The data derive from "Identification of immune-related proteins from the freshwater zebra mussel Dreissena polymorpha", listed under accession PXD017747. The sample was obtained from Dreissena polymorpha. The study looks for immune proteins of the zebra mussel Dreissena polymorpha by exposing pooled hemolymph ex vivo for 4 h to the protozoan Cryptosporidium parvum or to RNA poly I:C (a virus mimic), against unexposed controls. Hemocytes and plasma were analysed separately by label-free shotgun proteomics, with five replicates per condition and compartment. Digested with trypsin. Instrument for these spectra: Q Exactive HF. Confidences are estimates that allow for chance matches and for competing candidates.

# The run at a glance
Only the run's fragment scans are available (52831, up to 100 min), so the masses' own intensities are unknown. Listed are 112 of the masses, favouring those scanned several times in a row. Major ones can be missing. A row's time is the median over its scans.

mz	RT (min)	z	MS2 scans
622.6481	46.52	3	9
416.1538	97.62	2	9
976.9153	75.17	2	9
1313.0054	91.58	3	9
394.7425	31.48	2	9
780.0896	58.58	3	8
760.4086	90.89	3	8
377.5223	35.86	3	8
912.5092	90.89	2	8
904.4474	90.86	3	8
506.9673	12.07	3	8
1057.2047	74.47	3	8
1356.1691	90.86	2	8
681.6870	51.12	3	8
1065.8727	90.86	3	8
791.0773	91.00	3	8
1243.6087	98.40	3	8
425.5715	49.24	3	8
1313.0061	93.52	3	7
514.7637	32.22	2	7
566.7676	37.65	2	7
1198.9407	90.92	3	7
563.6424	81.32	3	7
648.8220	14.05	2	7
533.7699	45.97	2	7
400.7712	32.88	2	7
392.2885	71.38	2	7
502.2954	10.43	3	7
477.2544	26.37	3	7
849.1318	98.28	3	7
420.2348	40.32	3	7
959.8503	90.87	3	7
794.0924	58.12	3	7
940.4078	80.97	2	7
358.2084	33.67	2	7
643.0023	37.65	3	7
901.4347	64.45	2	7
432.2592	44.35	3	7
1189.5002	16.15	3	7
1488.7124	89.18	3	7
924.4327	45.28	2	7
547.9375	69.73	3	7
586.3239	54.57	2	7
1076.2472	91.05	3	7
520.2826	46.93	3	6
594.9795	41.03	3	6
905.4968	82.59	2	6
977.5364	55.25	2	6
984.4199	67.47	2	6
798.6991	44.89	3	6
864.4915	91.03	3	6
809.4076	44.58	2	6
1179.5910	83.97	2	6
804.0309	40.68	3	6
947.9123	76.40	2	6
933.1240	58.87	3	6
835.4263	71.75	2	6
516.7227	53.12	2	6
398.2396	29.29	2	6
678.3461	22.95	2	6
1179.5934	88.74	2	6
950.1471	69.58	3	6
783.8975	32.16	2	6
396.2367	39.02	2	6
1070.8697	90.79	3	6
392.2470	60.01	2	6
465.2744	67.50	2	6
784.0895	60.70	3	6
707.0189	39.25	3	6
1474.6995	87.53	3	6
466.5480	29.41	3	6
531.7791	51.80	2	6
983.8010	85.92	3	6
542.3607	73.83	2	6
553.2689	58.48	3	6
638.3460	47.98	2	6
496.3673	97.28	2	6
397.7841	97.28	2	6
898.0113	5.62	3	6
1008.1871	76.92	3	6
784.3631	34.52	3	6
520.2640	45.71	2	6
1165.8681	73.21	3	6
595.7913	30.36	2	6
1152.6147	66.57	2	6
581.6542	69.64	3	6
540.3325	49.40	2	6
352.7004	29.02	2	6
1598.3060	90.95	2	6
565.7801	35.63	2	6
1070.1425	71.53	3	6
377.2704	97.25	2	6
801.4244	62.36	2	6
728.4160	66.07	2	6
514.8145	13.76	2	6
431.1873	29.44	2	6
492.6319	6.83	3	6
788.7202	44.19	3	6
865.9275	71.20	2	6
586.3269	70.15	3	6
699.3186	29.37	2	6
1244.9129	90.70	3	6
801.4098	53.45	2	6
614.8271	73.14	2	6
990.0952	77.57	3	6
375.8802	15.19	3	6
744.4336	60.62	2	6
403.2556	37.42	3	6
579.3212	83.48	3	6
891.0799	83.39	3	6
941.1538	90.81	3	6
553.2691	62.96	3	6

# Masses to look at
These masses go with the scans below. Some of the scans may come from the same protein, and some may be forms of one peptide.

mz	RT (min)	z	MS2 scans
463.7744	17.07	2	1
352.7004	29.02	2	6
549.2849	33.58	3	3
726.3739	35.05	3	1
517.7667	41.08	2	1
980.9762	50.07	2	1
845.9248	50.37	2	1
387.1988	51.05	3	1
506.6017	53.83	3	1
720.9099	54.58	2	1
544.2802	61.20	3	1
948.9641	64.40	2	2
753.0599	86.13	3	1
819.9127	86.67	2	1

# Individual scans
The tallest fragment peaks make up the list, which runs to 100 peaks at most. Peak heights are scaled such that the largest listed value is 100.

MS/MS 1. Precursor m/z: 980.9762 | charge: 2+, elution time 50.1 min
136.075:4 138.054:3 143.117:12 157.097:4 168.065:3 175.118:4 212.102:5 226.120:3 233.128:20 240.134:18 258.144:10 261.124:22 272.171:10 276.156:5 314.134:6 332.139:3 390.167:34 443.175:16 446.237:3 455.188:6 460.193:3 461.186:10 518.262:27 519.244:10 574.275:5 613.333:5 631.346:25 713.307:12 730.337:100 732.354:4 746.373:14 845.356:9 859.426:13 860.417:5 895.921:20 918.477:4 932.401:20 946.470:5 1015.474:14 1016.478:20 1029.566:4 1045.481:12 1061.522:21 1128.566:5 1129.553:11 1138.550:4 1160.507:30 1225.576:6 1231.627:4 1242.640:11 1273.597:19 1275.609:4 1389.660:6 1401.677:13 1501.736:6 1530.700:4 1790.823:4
Peak labels: [(276.156, "y2"), (519.244, "y4"), (730.337, "y6"), (845.356, "y7"), (932.401, "y8"), (1045.481, "y9"), (1160.507, "y10"), (1273.597, "y11"), (1401.677, "y12"), (1530.700, "y13"), (1790.823, "y15"), (895.921, "y15^2+"), (1029.566, "b9"), (1231.627, "b11"), (258.144, "y2-H2O"), (713.307, "y6-NH3"), (143.117, "a2"), (212.102, "internal-PN"), (233.128, "internal-P(ox)F-CO"), (261.124, "internal-P(ox)F"), (390.167, "internal-P(ox)FE"), (455.188, "internal-PNNE"), (518.262, "internal-P(ox)FEK"), (631.346, "internal-P(ox)FEKI"), (746.373, "internal-P(ox)FEKID")]
Possible identities:
1. GIP(ox)FEKIDISDPNNEEK: 0.70
From: Uncharacterized protein (DPMN_013181, A0A9D4N6X1), if the peptide is right

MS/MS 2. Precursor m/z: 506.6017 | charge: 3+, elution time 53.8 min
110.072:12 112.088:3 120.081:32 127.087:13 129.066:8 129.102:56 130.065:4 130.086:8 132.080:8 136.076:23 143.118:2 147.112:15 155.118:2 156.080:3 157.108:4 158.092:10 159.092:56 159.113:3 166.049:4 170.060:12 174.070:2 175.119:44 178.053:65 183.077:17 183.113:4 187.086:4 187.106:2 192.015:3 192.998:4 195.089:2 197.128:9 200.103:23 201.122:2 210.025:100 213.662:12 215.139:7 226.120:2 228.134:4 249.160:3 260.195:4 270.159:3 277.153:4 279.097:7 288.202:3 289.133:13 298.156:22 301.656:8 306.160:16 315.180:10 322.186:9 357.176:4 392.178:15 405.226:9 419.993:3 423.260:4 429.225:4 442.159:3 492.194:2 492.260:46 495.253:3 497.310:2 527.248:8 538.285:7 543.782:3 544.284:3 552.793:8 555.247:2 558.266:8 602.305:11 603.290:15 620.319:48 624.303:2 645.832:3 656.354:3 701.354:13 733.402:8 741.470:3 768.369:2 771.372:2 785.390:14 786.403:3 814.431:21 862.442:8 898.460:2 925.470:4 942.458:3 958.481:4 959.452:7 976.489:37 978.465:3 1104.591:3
Peak labels: [(175.119, "y1"), (306.160, "y2"), (405.226, "y3"), (492.260, "y4"), (620.319, "y5"), (733.402, "y6"), (862.442, "y7"), (976.489, "y8"), (1104.591, "y9"), (552.793, "y9^2+"), (645.832, "y10^2+"), (129.066, "b2"), (228.134, "b3"), (656.354, "b6"), (785.390, "b7"), (157.108, "y1-H2O"), (158.092, "y1-NH3"), (289.133, "y2-NH3"), (602.305, "y5-H2O"), (603.290, "y5-NH3"), (301.656, "y5-H2O^2+"), (958.481, "y8-H2O"), (959.452, "y8-NH3"), (543.782, "y9-H2O^2+"), (544.284, "y9-NH3^2+"), (768.369, "b7-NH3"), (357.176, "internal-NEL"), (429.225, "internal-WKN"), (558.266, "internal-WKNE"), (112.088, "imm R-NH3"), (159.092, "imm W")]
Possible identities:
1. AGVWKNELQSVMR: 0.99
From: Uncharacterized protein (DPMN_005510, A0A9D4MTE7)
Probable second peptide in the scan: AQLYDYIK, 2+, precursor 507.27. Ions: y1 147.112, b2 200.103, y2 260.195, y3 423.260, y4 538.285, y5 701.354, y6 814.431

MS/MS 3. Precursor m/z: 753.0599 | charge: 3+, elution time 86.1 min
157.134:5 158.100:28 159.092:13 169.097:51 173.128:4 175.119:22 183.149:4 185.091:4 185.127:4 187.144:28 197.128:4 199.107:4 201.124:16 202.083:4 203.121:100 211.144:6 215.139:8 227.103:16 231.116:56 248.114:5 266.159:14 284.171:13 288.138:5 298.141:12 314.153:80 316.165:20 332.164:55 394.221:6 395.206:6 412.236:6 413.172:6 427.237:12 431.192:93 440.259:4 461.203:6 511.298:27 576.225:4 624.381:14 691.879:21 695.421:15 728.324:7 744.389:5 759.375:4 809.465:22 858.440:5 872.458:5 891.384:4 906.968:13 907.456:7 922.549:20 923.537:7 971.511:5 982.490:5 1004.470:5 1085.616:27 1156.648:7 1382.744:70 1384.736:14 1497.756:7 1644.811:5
Peak labels: [(284.171, "y2"), (412.236, "y3"), (511.298, "y4"), (624.381, "y5"), (695.421, "y6"), (809.465, "y7"), (922.549, "y8"), (1085.616, "y9"), (1156.648, "y10"), (1382.744, "y12"), (691.879, "y12^2+"), (1497.756, "y13"), (858.440, "y15^2+"), (906.968, "y16^2+"), (231.116, "b2"), (332.164, "b3"), (266.159, "y2-H2O"), (394.221, "y3-H2O"), (395.206, "y3-NH3"), (314.153, "b3-H2O"), (427.237, "b4-H2O"), (203.121, "a2"), (157.134, "internal-AI-CO"), (169.097, "internal-PA"), (173.128, "internal-VT-CO"), (183.149, "internal-LP-CO"), (185.127, "internal-AI"), (187.144, "internal-TL-CO"), (197.128, "internal-TL-H2O"), (199.107, "internal-PE-CO"), (201.124, "internal-VT"), (211.144, "internal-LP"), (215.139, "internal-TL"), (227.103, "internal-PE"), (298.141, "internal-PEA"), (316.165, "internal-PAF"), (431.192, "internal-PAFD"), (461.203, "internal-PEAY")]
Possible identities:
1. MVTLPAFDPEAYLNAIVQHK: 0.99
From: Luciferin 4-monooxygenase (DPMN_095851, A0A9D4L8N8)

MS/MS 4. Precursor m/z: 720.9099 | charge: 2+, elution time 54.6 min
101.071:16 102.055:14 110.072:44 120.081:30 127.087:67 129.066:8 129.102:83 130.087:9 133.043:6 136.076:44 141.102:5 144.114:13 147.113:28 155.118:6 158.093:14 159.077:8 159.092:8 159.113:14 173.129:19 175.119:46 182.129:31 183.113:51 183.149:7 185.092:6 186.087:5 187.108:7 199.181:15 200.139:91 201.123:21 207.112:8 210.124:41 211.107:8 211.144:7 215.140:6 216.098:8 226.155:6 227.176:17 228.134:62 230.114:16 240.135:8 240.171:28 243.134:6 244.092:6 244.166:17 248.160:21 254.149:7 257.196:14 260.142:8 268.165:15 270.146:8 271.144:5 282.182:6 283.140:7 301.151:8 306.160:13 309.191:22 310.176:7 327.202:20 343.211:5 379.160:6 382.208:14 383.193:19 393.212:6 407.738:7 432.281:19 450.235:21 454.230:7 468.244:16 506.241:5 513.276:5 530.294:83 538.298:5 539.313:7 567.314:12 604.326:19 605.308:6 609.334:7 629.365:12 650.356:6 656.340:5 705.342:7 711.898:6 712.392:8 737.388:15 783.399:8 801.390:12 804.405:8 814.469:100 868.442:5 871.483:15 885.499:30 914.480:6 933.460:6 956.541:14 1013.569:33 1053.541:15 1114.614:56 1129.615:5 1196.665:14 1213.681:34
Peak labels: [(147.113, "y1"), (248.160, "y2"), (432.281, "y4"), (604.326, "y6"), (814.469, "y8"), (407.738, "y8^2+"), (885.499, "y9"), (956.541, "y10"), (1013.569, "y11"), (1114.614, "y12"), (1213.681, "y13"), (228.134, "b2"), (327.202, "b3"), (129.102, "y1-H2O"), (130.087, "y1-NH3"), (1196.665, "y13-NH3"), (210.124, "b2-H2O"), (211.107, "b2-NH3"), (309.191, "b3-H2O"), (310.176, "b3-NH3"), (468.244, "b5-NH3"), (538.298, "b6-H2O"), (609.334, "b7-H2O"), (101.071, "a1"), (200.139, "a2"), (711.898, "precursor-H2O^2+"), (712.392, "precursor-NH3^2+"), (230.114, "internal-TGA"), (240.135, "internal-AAP"), (244.092, "internal-GDA"), (268.165, "internal-PLG"), (282.182, "internal-APL"), (301.151, "internal-TGAA"), (383.193, "internal-PLGD"), (454.230, "internal-PLGDA"), (567.314, "internal-PLGDAL")]
Possible identities:
1. QVVTGAAPLGDALTK: 0.99
From: Luciferin 4-monooxygenase (DPMN_095851, A0A9D4L8N8)

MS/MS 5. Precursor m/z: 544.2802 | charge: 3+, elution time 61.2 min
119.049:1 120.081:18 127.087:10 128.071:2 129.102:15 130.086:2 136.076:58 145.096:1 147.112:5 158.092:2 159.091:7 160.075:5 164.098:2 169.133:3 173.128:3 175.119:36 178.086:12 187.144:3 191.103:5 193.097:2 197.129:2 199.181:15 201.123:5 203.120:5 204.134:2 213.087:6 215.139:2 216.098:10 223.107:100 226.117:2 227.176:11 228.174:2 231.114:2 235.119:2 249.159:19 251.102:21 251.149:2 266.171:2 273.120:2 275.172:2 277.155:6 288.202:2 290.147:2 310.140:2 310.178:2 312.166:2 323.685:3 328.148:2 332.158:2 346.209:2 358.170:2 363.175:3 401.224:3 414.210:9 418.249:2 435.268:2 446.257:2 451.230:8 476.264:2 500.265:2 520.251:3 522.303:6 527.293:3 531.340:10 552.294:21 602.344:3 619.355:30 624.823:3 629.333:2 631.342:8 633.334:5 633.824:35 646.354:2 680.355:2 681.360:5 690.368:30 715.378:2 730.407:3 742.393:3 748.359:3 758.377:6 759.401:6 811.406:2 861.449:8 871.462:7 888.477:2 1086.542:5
Peak labels: [(175.119, "y1"), (418.249, "y3"), (531.340, "y4"), (266.171, "y4^2+"), (646.354, "y5"), (323.685, "y5^2+"), (888.477, "y7"), (552.294, "y9^2+"), (633.824, "y10^2+"), (690.368, "y11^2+"), (251.102, "b2"), (158.092, "y1-NH3"), (401.224, "y3-NH3"), (629.333, "y5-NH3"), (758.377, "y6-NH3"), (871.462, "y7-NH3"), (500.265, "y8-NH3^2+"), (1086.542, "y9-NH3"), (624.823, "y10-H2O^2+"), (681.360, "y11-H2O^2+"), (223.107, "a2"), (173.128, "internal-LS-CO"), (201.123, "internal-LS"), (216.098, "internal-SQ"), (249.159, "internal-YL-CO"), (277.155, "internal-YL"), (136.076, "imm Y")]
Possible identities:
1. SYLYSQLEDLSRR isolated at M+1: 0.99
From: Luciferin 4-monooxygenase (DPMN_095851, A0A9D4L8N8)

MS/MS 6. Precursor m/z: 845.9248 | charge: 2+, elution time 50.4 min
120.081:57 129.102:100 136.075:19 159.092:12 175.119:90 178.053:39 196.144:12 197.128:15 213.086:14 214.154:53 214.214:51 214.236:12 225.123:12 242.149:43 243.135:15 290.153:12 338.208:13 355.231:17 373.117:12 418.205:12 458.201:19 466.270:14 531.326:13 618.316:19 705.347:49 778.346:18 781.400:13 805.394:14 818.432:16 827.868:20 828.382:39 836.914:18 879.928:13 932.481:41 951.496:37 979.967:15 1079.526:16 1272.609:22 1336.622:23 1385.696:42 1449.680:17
Peak labels: [(175.119, "y1"), (418.205, "y3"), (618.316, "y5"), (705.347, "y6"), (818.432, "y7"), (932.481, "y8"), (1079.526, "y9"), (1336.622, "y11"), (1449.680, "y12"), (242.149, "b2"), (355.231, "b3"), (1272.609, "y11-CH4SO"), (1385.696, "y12-CH4SO"), (225.123, "b2-NH3"), (338.208, "b3-NH3"), (466.270, "b4-H2O"), (214.154, "a2"), (836.914, "precursor-H2O^2+"), (243.135, "internal-IE")]
Possible identities:
1. QLIEQM(ox)NLSSIQDR: 0.99
From: Uncharacterized protein (DPMN_118096, A0A9D4GGW1)

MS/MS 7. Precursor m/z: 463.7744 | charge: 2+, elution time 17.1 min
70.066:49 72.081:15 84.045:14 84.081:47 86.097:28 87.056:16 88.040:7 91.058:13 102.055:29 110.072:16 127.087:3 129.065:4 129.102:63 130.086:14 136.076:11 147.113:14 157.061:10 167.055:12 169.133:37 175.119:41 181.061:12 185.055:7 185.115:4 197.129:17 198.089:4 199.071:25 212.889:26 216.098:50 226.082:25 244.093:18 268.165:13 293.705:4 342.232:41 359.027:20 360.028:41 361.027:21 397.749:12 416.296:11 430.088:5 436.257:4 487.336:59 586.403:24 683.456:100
Peak labels: [(175.119, "y1"), (416.296, "y3"), (487.336, "y4"), (586.403, "y5"), (293.705, "y5^2+"), (683.456, "y6"), (342.232, "y6^2+"), (244.093, "b2"), (397.749, "y7-H2O^2+"), (226.082, "b2-H2O"), (87.056, "a1"), (216.098, "a2"), (169.133, "internal-PV-CO"), (197.129, "internal-PV"), (268.165, "internal-PVA"), (70.066, "imm P"), (72.081, "imm V"), (84.045, "imm E-H2O"), (84.081, "imm K-NH3"), (86.097, "imm L/I"), (102.055, "imm E")]
Possible identities:
1. NEPVAIKR: 0.98
From: Uncharacterized protein (DPMN_063148, A0A9D4C9Z0)

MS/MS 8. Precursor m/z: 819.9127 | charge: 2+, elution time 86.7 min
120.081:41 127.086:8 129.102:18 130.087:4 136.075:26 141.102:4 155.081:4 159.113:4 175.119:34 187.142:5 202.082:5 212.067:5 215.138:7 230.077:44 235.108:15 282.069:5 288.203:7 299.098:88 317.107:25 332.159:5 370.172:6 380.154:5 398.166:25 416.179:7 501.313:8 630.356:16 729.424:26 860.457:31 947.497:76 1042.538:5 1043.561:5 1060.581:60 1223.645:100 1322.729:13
Peak labels: [(175.119, "y1"), (288.203, "y2"), (501.313, "y4"), (630.356, "y5"), (729.424, "y6"), (860.457, "y7"), (947.497, "y8"), (1060.581, "y9"), (1223.645, "y10"), (230.077, "b2"), (317.107, "b3"), (416.179, "b4"), (1043.561, "y9-NH3"), (212.067, "b2-H2O"), (299.098, "b3-H2O"), (398.166, "b4-H2O"), (202.082, "a2"), (136.075, "imm Y")]
Possible identities:
1. DNSVYLSMVENVLR: 0.99
From: Phosphatidylinositol-3-phosphatase SAC1 (DPMN_170007, A0A9D4DXT4)

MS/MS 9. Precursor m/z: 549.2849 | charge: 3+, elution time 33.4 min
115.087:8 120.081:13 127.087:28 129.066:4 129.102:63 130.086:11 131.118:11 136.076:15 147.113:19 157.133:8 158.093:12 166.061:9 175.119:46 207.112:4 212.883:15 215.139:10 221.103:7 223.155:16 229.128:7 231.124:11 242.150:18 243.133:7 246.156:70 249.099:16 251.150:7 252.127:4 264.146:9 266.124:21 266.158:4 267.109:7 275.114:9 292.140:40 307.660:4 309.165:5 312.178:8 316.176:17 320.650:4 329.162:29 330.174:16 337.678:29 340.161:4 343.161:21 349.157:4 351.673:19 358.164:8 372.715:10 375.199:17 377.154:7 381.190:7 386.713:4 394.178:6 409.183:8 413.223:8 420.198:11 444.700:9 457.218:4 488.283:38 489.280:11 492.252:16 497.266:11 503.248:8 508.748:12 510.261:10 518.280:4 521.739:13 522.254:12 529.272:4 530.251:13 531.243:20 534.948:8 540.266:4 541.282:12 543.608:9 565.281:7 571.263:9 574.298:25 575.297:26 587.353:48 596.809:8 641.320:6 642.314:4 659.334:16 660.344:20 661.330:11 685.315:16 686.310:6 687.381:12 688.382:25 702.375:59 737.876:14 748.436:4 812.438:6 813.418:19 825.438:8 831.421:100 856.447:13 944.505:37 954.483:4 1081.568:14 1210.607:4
Peak labels: [(175.119, "y1"), (246.156, "y2"), (375.199, "y3"), (488.283, "y4"), (587.353, "y5"), (702.375, "y6"), (831.421, "y7"), (944.505, "y8"), (1081.568, "y9"), (541.282, "y9^2+"), (737.876, "y12^2+"), (492.252, "y12^3+"), (309.165, "b2"), (565.281, "b4"), (351.673, "b5^2+"), (530.251, "b8^2+"), (158.093, "y1-NH3"), (229.128, "y2-NH3"), (813.418, "y7-H2O"), (596.809, "y10-NH3^2+"), (660.344, "y11-H2O^2+"), (292.140, "b2-NH3"), (420.198, "b3-NH3"), (685.315, "b5-NH3"), (343.161, "b5-NH3^2+"), (521.739, "b8-NH3^2+"), (571.263, "b9-NH3^2+"), (543.608, "precursor-NH3^3+"), (215.139, "internal-IE-CO"), (223.155, "internal-HI-CO"), (243.133, "internal-IE"), (251.150, "internal-HI"), (266.124, "internal-HQ"), (358.164, "internal-IED"), (531.243, "internal-HQQH")]
Possible identities:
1. K(carb)HQQHIEDVLEAR: 0.45
2. (carb)-KHQQHIEDVLEAR: 0.45
These differ only in where the modification sits.
From: Uncharacterized protein (DPMN_013181, A0A9D4N6X1)

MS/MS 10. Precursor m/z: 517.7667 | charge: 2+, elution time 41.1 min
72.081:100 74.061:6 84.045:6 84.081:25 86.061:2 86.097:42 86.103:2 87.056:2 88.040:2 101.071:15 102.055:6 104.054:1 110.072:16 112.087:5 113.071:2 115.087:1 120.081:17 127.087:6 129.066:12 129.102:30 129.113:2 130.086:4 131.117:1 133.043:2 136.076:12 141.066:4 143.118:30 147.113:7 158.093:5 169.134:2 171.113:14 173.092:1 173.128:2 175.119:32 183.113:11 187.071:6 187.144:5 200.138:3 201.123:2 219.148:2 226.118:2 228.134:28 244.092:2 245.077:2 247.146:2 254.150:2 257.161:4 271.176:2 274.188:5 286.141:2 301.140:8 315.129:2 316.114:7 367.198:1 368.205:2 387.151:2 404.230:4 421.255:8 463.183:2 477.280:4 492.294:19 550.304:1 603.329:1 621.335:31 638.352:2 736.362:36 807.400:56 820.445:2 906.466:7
Peak labels: [(175.119, "y1"), (274.188, "y2"), (421.255, "y3"), (492.294, "y4"), (621.335, "y5"), (736.362, "y6"), (807.400, "y7"), (906.466, "y8"), (129.066, "b2"), (228.134, "b3"), (158.093, "y1-NH3"), (257.161, "y2-NH3"), (404.230, "y3-NH3"), (603.329, "y5-H2O"), (101.071, "a2"), (200.138, "a3"), (143.118, "internal-AV-CO"), (171.113, "internal-AV"), (187.071, "internal-AD"), (219.148, "internal-FV-CO"), (245.077, "internal-DE"), (247.146, "internal-FV"), (286.141, "internal-VAD"), (316.114, "internal-ADE"), (387.151, "internal-ADEA"), (463.183, "internal-DEAF"), (72.081, "imm V"), (84.045, "imm E-H2O"), (88.040, "imm D"), (102.055, "imm E"), (112.087, "imm R-NH3"), (120.081, "imm F"), (129.113, "imm R")]
Possible identities:
1. GAVADEAFVR: 0.99
From: Uncharacterized protein (DPMN_051985, A0A9D4HNW0)

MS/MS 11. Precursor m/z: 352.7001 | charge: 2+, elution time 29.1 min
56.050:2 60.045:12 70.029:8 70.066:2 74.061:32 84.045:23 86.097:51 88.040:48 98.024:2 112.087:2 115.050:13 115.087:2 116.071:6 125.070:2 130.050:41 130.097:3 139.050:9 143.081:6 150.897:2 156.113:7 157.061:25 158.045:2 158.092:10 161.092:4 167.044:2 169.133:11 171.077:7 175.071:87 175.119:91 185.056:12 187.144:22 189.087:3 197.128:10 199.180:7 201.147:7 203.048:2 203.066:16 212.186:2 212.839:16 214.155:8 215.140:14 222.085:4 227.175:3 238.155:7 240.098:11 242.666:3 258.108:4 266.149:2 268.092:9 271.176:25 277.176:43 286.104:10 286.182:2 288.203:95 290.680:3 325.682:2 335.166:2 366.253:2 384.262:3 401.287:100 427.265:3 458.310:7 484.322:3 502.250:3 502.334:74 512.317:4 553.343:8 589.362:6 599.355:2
Peak labels: none made
Possible identities: no peptide assigned

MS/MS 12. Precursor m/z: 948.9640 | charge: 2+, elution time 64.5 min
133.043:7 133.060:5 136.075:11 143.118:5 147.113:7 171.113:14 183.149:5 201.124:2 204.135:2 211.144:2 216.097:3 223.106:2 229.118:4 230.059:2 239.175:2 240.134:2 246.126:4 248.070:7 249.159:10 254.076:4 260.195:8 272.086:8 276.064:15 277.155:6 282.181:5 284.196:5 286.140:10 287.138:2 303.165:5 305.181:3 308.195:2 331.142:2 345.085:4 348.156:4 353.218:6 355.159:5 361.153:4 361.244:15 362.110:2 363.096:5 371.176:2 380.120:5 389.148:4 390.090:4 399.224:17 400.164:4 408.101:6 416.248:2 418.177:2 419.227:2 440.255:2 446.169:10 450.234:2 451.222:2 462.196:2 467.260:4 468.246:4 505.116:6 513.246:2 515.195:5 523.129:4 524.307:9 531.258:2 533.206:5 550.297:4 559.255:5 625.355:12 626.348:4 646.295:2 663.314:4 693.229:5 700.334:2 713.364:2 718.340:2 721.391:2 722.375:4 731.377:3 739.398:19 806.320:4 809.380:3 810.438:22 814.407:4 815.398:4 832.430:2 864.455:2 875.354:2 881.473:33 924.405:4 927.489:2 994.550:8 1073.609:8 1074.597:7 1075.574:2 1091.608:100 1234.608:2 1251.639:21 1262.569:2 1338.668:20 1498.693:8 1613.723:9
Peak labels: [(147.113, "y1"), (260.195, "y2"), (361.244, "y3"), (524.307, "y4"), (625.355, "y5"), (739.398, "y6"), (810.438, "y7"), (881.473, "y8"), (994.550, "y9"), (1091.608, "y10"), (1251.639, "y11"), (1338.668, "y12"), (1498.693, "y13"), (1613.723, "y14"), (171.113, "b2"), (284.196, "b3"), (399.224, "b4"), (559.255, "b5"), (806.320, "b7"), (721.391, "y6-H2O"), (722.375, "y6-NH3"), (864.455, "y8-NH3"), (1073.609, "y10-H2O"), (1234.608, "y11-NH3"), (143.118, "a2"), (531.258, "a5"), (183.149, "internal-PI-CO"), (201.124, "internal-ID-CO"), (211.144, "internal-PI"), (216.097, "internal-NT"), (229.118, "internal-ID"), (230.059, "internal-C(cam)S-H2O"), (248.070, "internal-C(cam)S"), (276.064, "internal-DC(cam)"), (282.181, "internal-PIA"), (286.140, "internal-GID"), (345.085, "internal-DC(cam)S-H2O"), (353.218, "internal-PIAA"), (363.096, "internal-DC(cam)S"), (371.176, "internal-C(cam)PI"), (389.148, "internal-IDC(cam)"), (390.090, "internal-C(cam)SC(cam)-H2O"), (408.101, "internal-C(cam)SC(cam)"), (446.169, "internal-GIDC(cam)"), (467.260, "internal-PIAAN"), (523.129, "internal-DC(cam)SC(cam)"), (133.043, "imm C(cam)"), (136.075, "imm Y")]
Possible identities:
1. IGIDC(cam)SC(cam)PIAANTYTLK: 0.75

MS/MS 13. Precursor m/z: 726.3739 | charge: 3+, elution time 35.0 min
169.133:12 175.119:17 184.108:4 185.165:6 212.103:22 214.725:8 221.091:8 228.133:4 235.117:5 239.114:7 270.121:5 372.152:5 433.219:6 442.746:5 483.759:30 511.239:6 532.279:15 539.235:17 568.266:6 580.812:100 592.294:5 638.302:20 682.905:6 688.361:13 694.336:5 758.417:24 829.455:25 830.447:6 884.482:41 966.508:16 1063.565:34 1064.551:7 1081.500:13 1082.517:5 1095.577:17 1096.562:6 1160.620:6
Peak labels: [(688.361, "y6"), (884.482, "y8"), (442.746, "y8^2+"), (1095.577, "y10"), (239.114, "b2"), (539.235, "b4"), (270.121, "b4^2+"), (638.302, "b5"), (433.219, "b7^2+"), (1081.500, "b9"), (511.239, "a4"), (372.152, "internal-NEQ")]
Possible identities:
1. HTYHVINTDPNPVNEQVAK isolated at M+1: 0.85
From: Uncharacterized protein (DPMN_051985, A0A9D4HNW0)

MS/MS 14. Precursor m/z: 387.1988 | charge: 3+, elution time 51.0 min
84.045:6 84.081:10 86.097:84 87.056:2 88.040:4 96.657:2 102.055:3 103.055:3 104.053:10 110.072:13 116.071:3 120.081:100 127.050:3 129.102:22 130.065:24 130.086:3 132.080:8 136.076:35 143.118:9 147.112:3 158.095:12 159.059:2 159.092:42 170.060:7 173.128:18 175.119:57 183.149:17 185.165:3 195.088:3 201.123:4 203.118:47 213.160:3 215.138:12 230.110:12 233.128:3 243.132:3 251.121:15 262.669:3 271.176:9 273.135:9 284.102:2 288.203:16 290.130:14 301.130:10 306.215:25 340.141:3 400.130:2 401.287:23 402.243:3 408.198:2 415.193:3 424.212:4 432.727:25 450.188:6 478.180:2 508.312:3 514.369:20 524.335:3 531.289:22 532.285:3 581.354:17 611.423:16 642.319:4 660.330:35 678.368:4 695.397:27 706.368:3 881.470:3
Peak labels: [(175.119, "y1"), (288.203, "y2"), (524.335, "y4"), (262.669, "y4^2+"), (581.354, "y5"), (695.397, "y6"), (881.470, "y7"), (158.095, "y1-NH3"), (271.176, "y2-NH3"), (678.368, "y6-NH3"), (432.727, "y7-NH3^2+"), (251.121, "a2"), (185.165, "internal-VL-CO"), (195.088, "internal-GH"), (213.160, "internal-VL"), (273.135, "internal-WN-CO"), (301.130, "internal-WN"), (408.198, "internal-NGHV"), (86.097, "imm L/I"), (87.056, "imm N"), (104.053, "imm M"), (110.072, "imm H"), (120.081, "imm F"), (159.092, "imm W")]
Possible identities:
1. FMWNGHVLR: 0.99
From: Phosphatidylinositol-3-phosphatase SAC1 (DPMN_170007, A0A9D4DXT4)

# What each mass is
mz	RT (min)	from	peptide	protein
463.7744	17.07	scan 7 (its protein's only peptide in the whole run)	NEPVAIKR	Uncharacterized protein (A0A9D4C9Z0) (rests on one peptide)
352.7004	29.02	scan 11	unknown	-
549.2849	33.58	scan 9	K(carb)HQQHIEDVLEAR (site uncertain)	Uncharacterized protein (A0A9D4N6X1)
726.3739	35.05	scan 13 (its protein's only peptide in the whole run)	HTYHVINTDPNPVNEQVAK isolated at M+1	Uncharacterized protein (A0A9D4HNW0) (rests on one peptide)
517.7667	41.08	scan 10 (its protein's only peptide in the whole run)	GAVADEAFVR	Uncharacterized protein (A0A9D4HNW0) (rests on one peptide)
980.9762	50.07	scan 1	GIP(ox)FEKIDISDPNNEEK (uncertain)	Uncharacterized protein (A0A9D4N6X1), if the peptide is right
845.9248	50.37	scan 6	QLIEQM(ox)NLSSIQDR	Uncharacterized protein (A0A9D4GGW1)
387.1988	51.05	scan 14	FMWNGHVLR	Phosphatidylinositol-3-phosphatase SAC1 (A0A9D4DXT4)
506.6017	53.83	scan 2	AGVWKNELQSVMR	Uncharacterized protein (A0A9D4MTE7)
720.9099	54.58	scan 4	QVVTGAAPLGDALTK	Luciferin 4-monooxygenase (A0A9D4L8N8)
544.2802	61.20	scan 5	SYLYSQLEDLSRR isolated at M+1	Luciferin 4-monooxygenase (A0A9D4L8N8)
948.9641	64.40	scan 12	IGIDC(cam)SC(cam)PIAANTYTLK (uncertain)	-
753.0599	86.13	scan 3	MVTLPAFDPEAYLNAIVQHK	Luciferin 4-monooxygenase (A0A9D4L8N8)
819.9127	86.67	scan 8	DNSVYLSMVENVLR	Phosphatidylinositol-3-phosphatase SAC1 (A0A9D4DXT4)

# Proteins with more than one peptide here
- Scans 3, 4 and 5: 3 peptides of Luciferin 4-monooxygenase (DPMN_095851, A0A9D4L8N8). These scans cover residues 84-96, 281-300 and 330-344 of its 556 residues.
- Scans 8 and 14: 2 peptides of Phosphatidylinositol-3-phosphatase SAC1 (DPMN_170007, A0A9D4DXT4). These scans cover residues 113-126 and 165-173 of its 589 residues.
- Scans 10 and 13: 2 peptides of Uncharacterized protein (DPMN_051985, A0A9D4HNW0). These scans cover residues 2-11 and 43-61 of its 87 residues.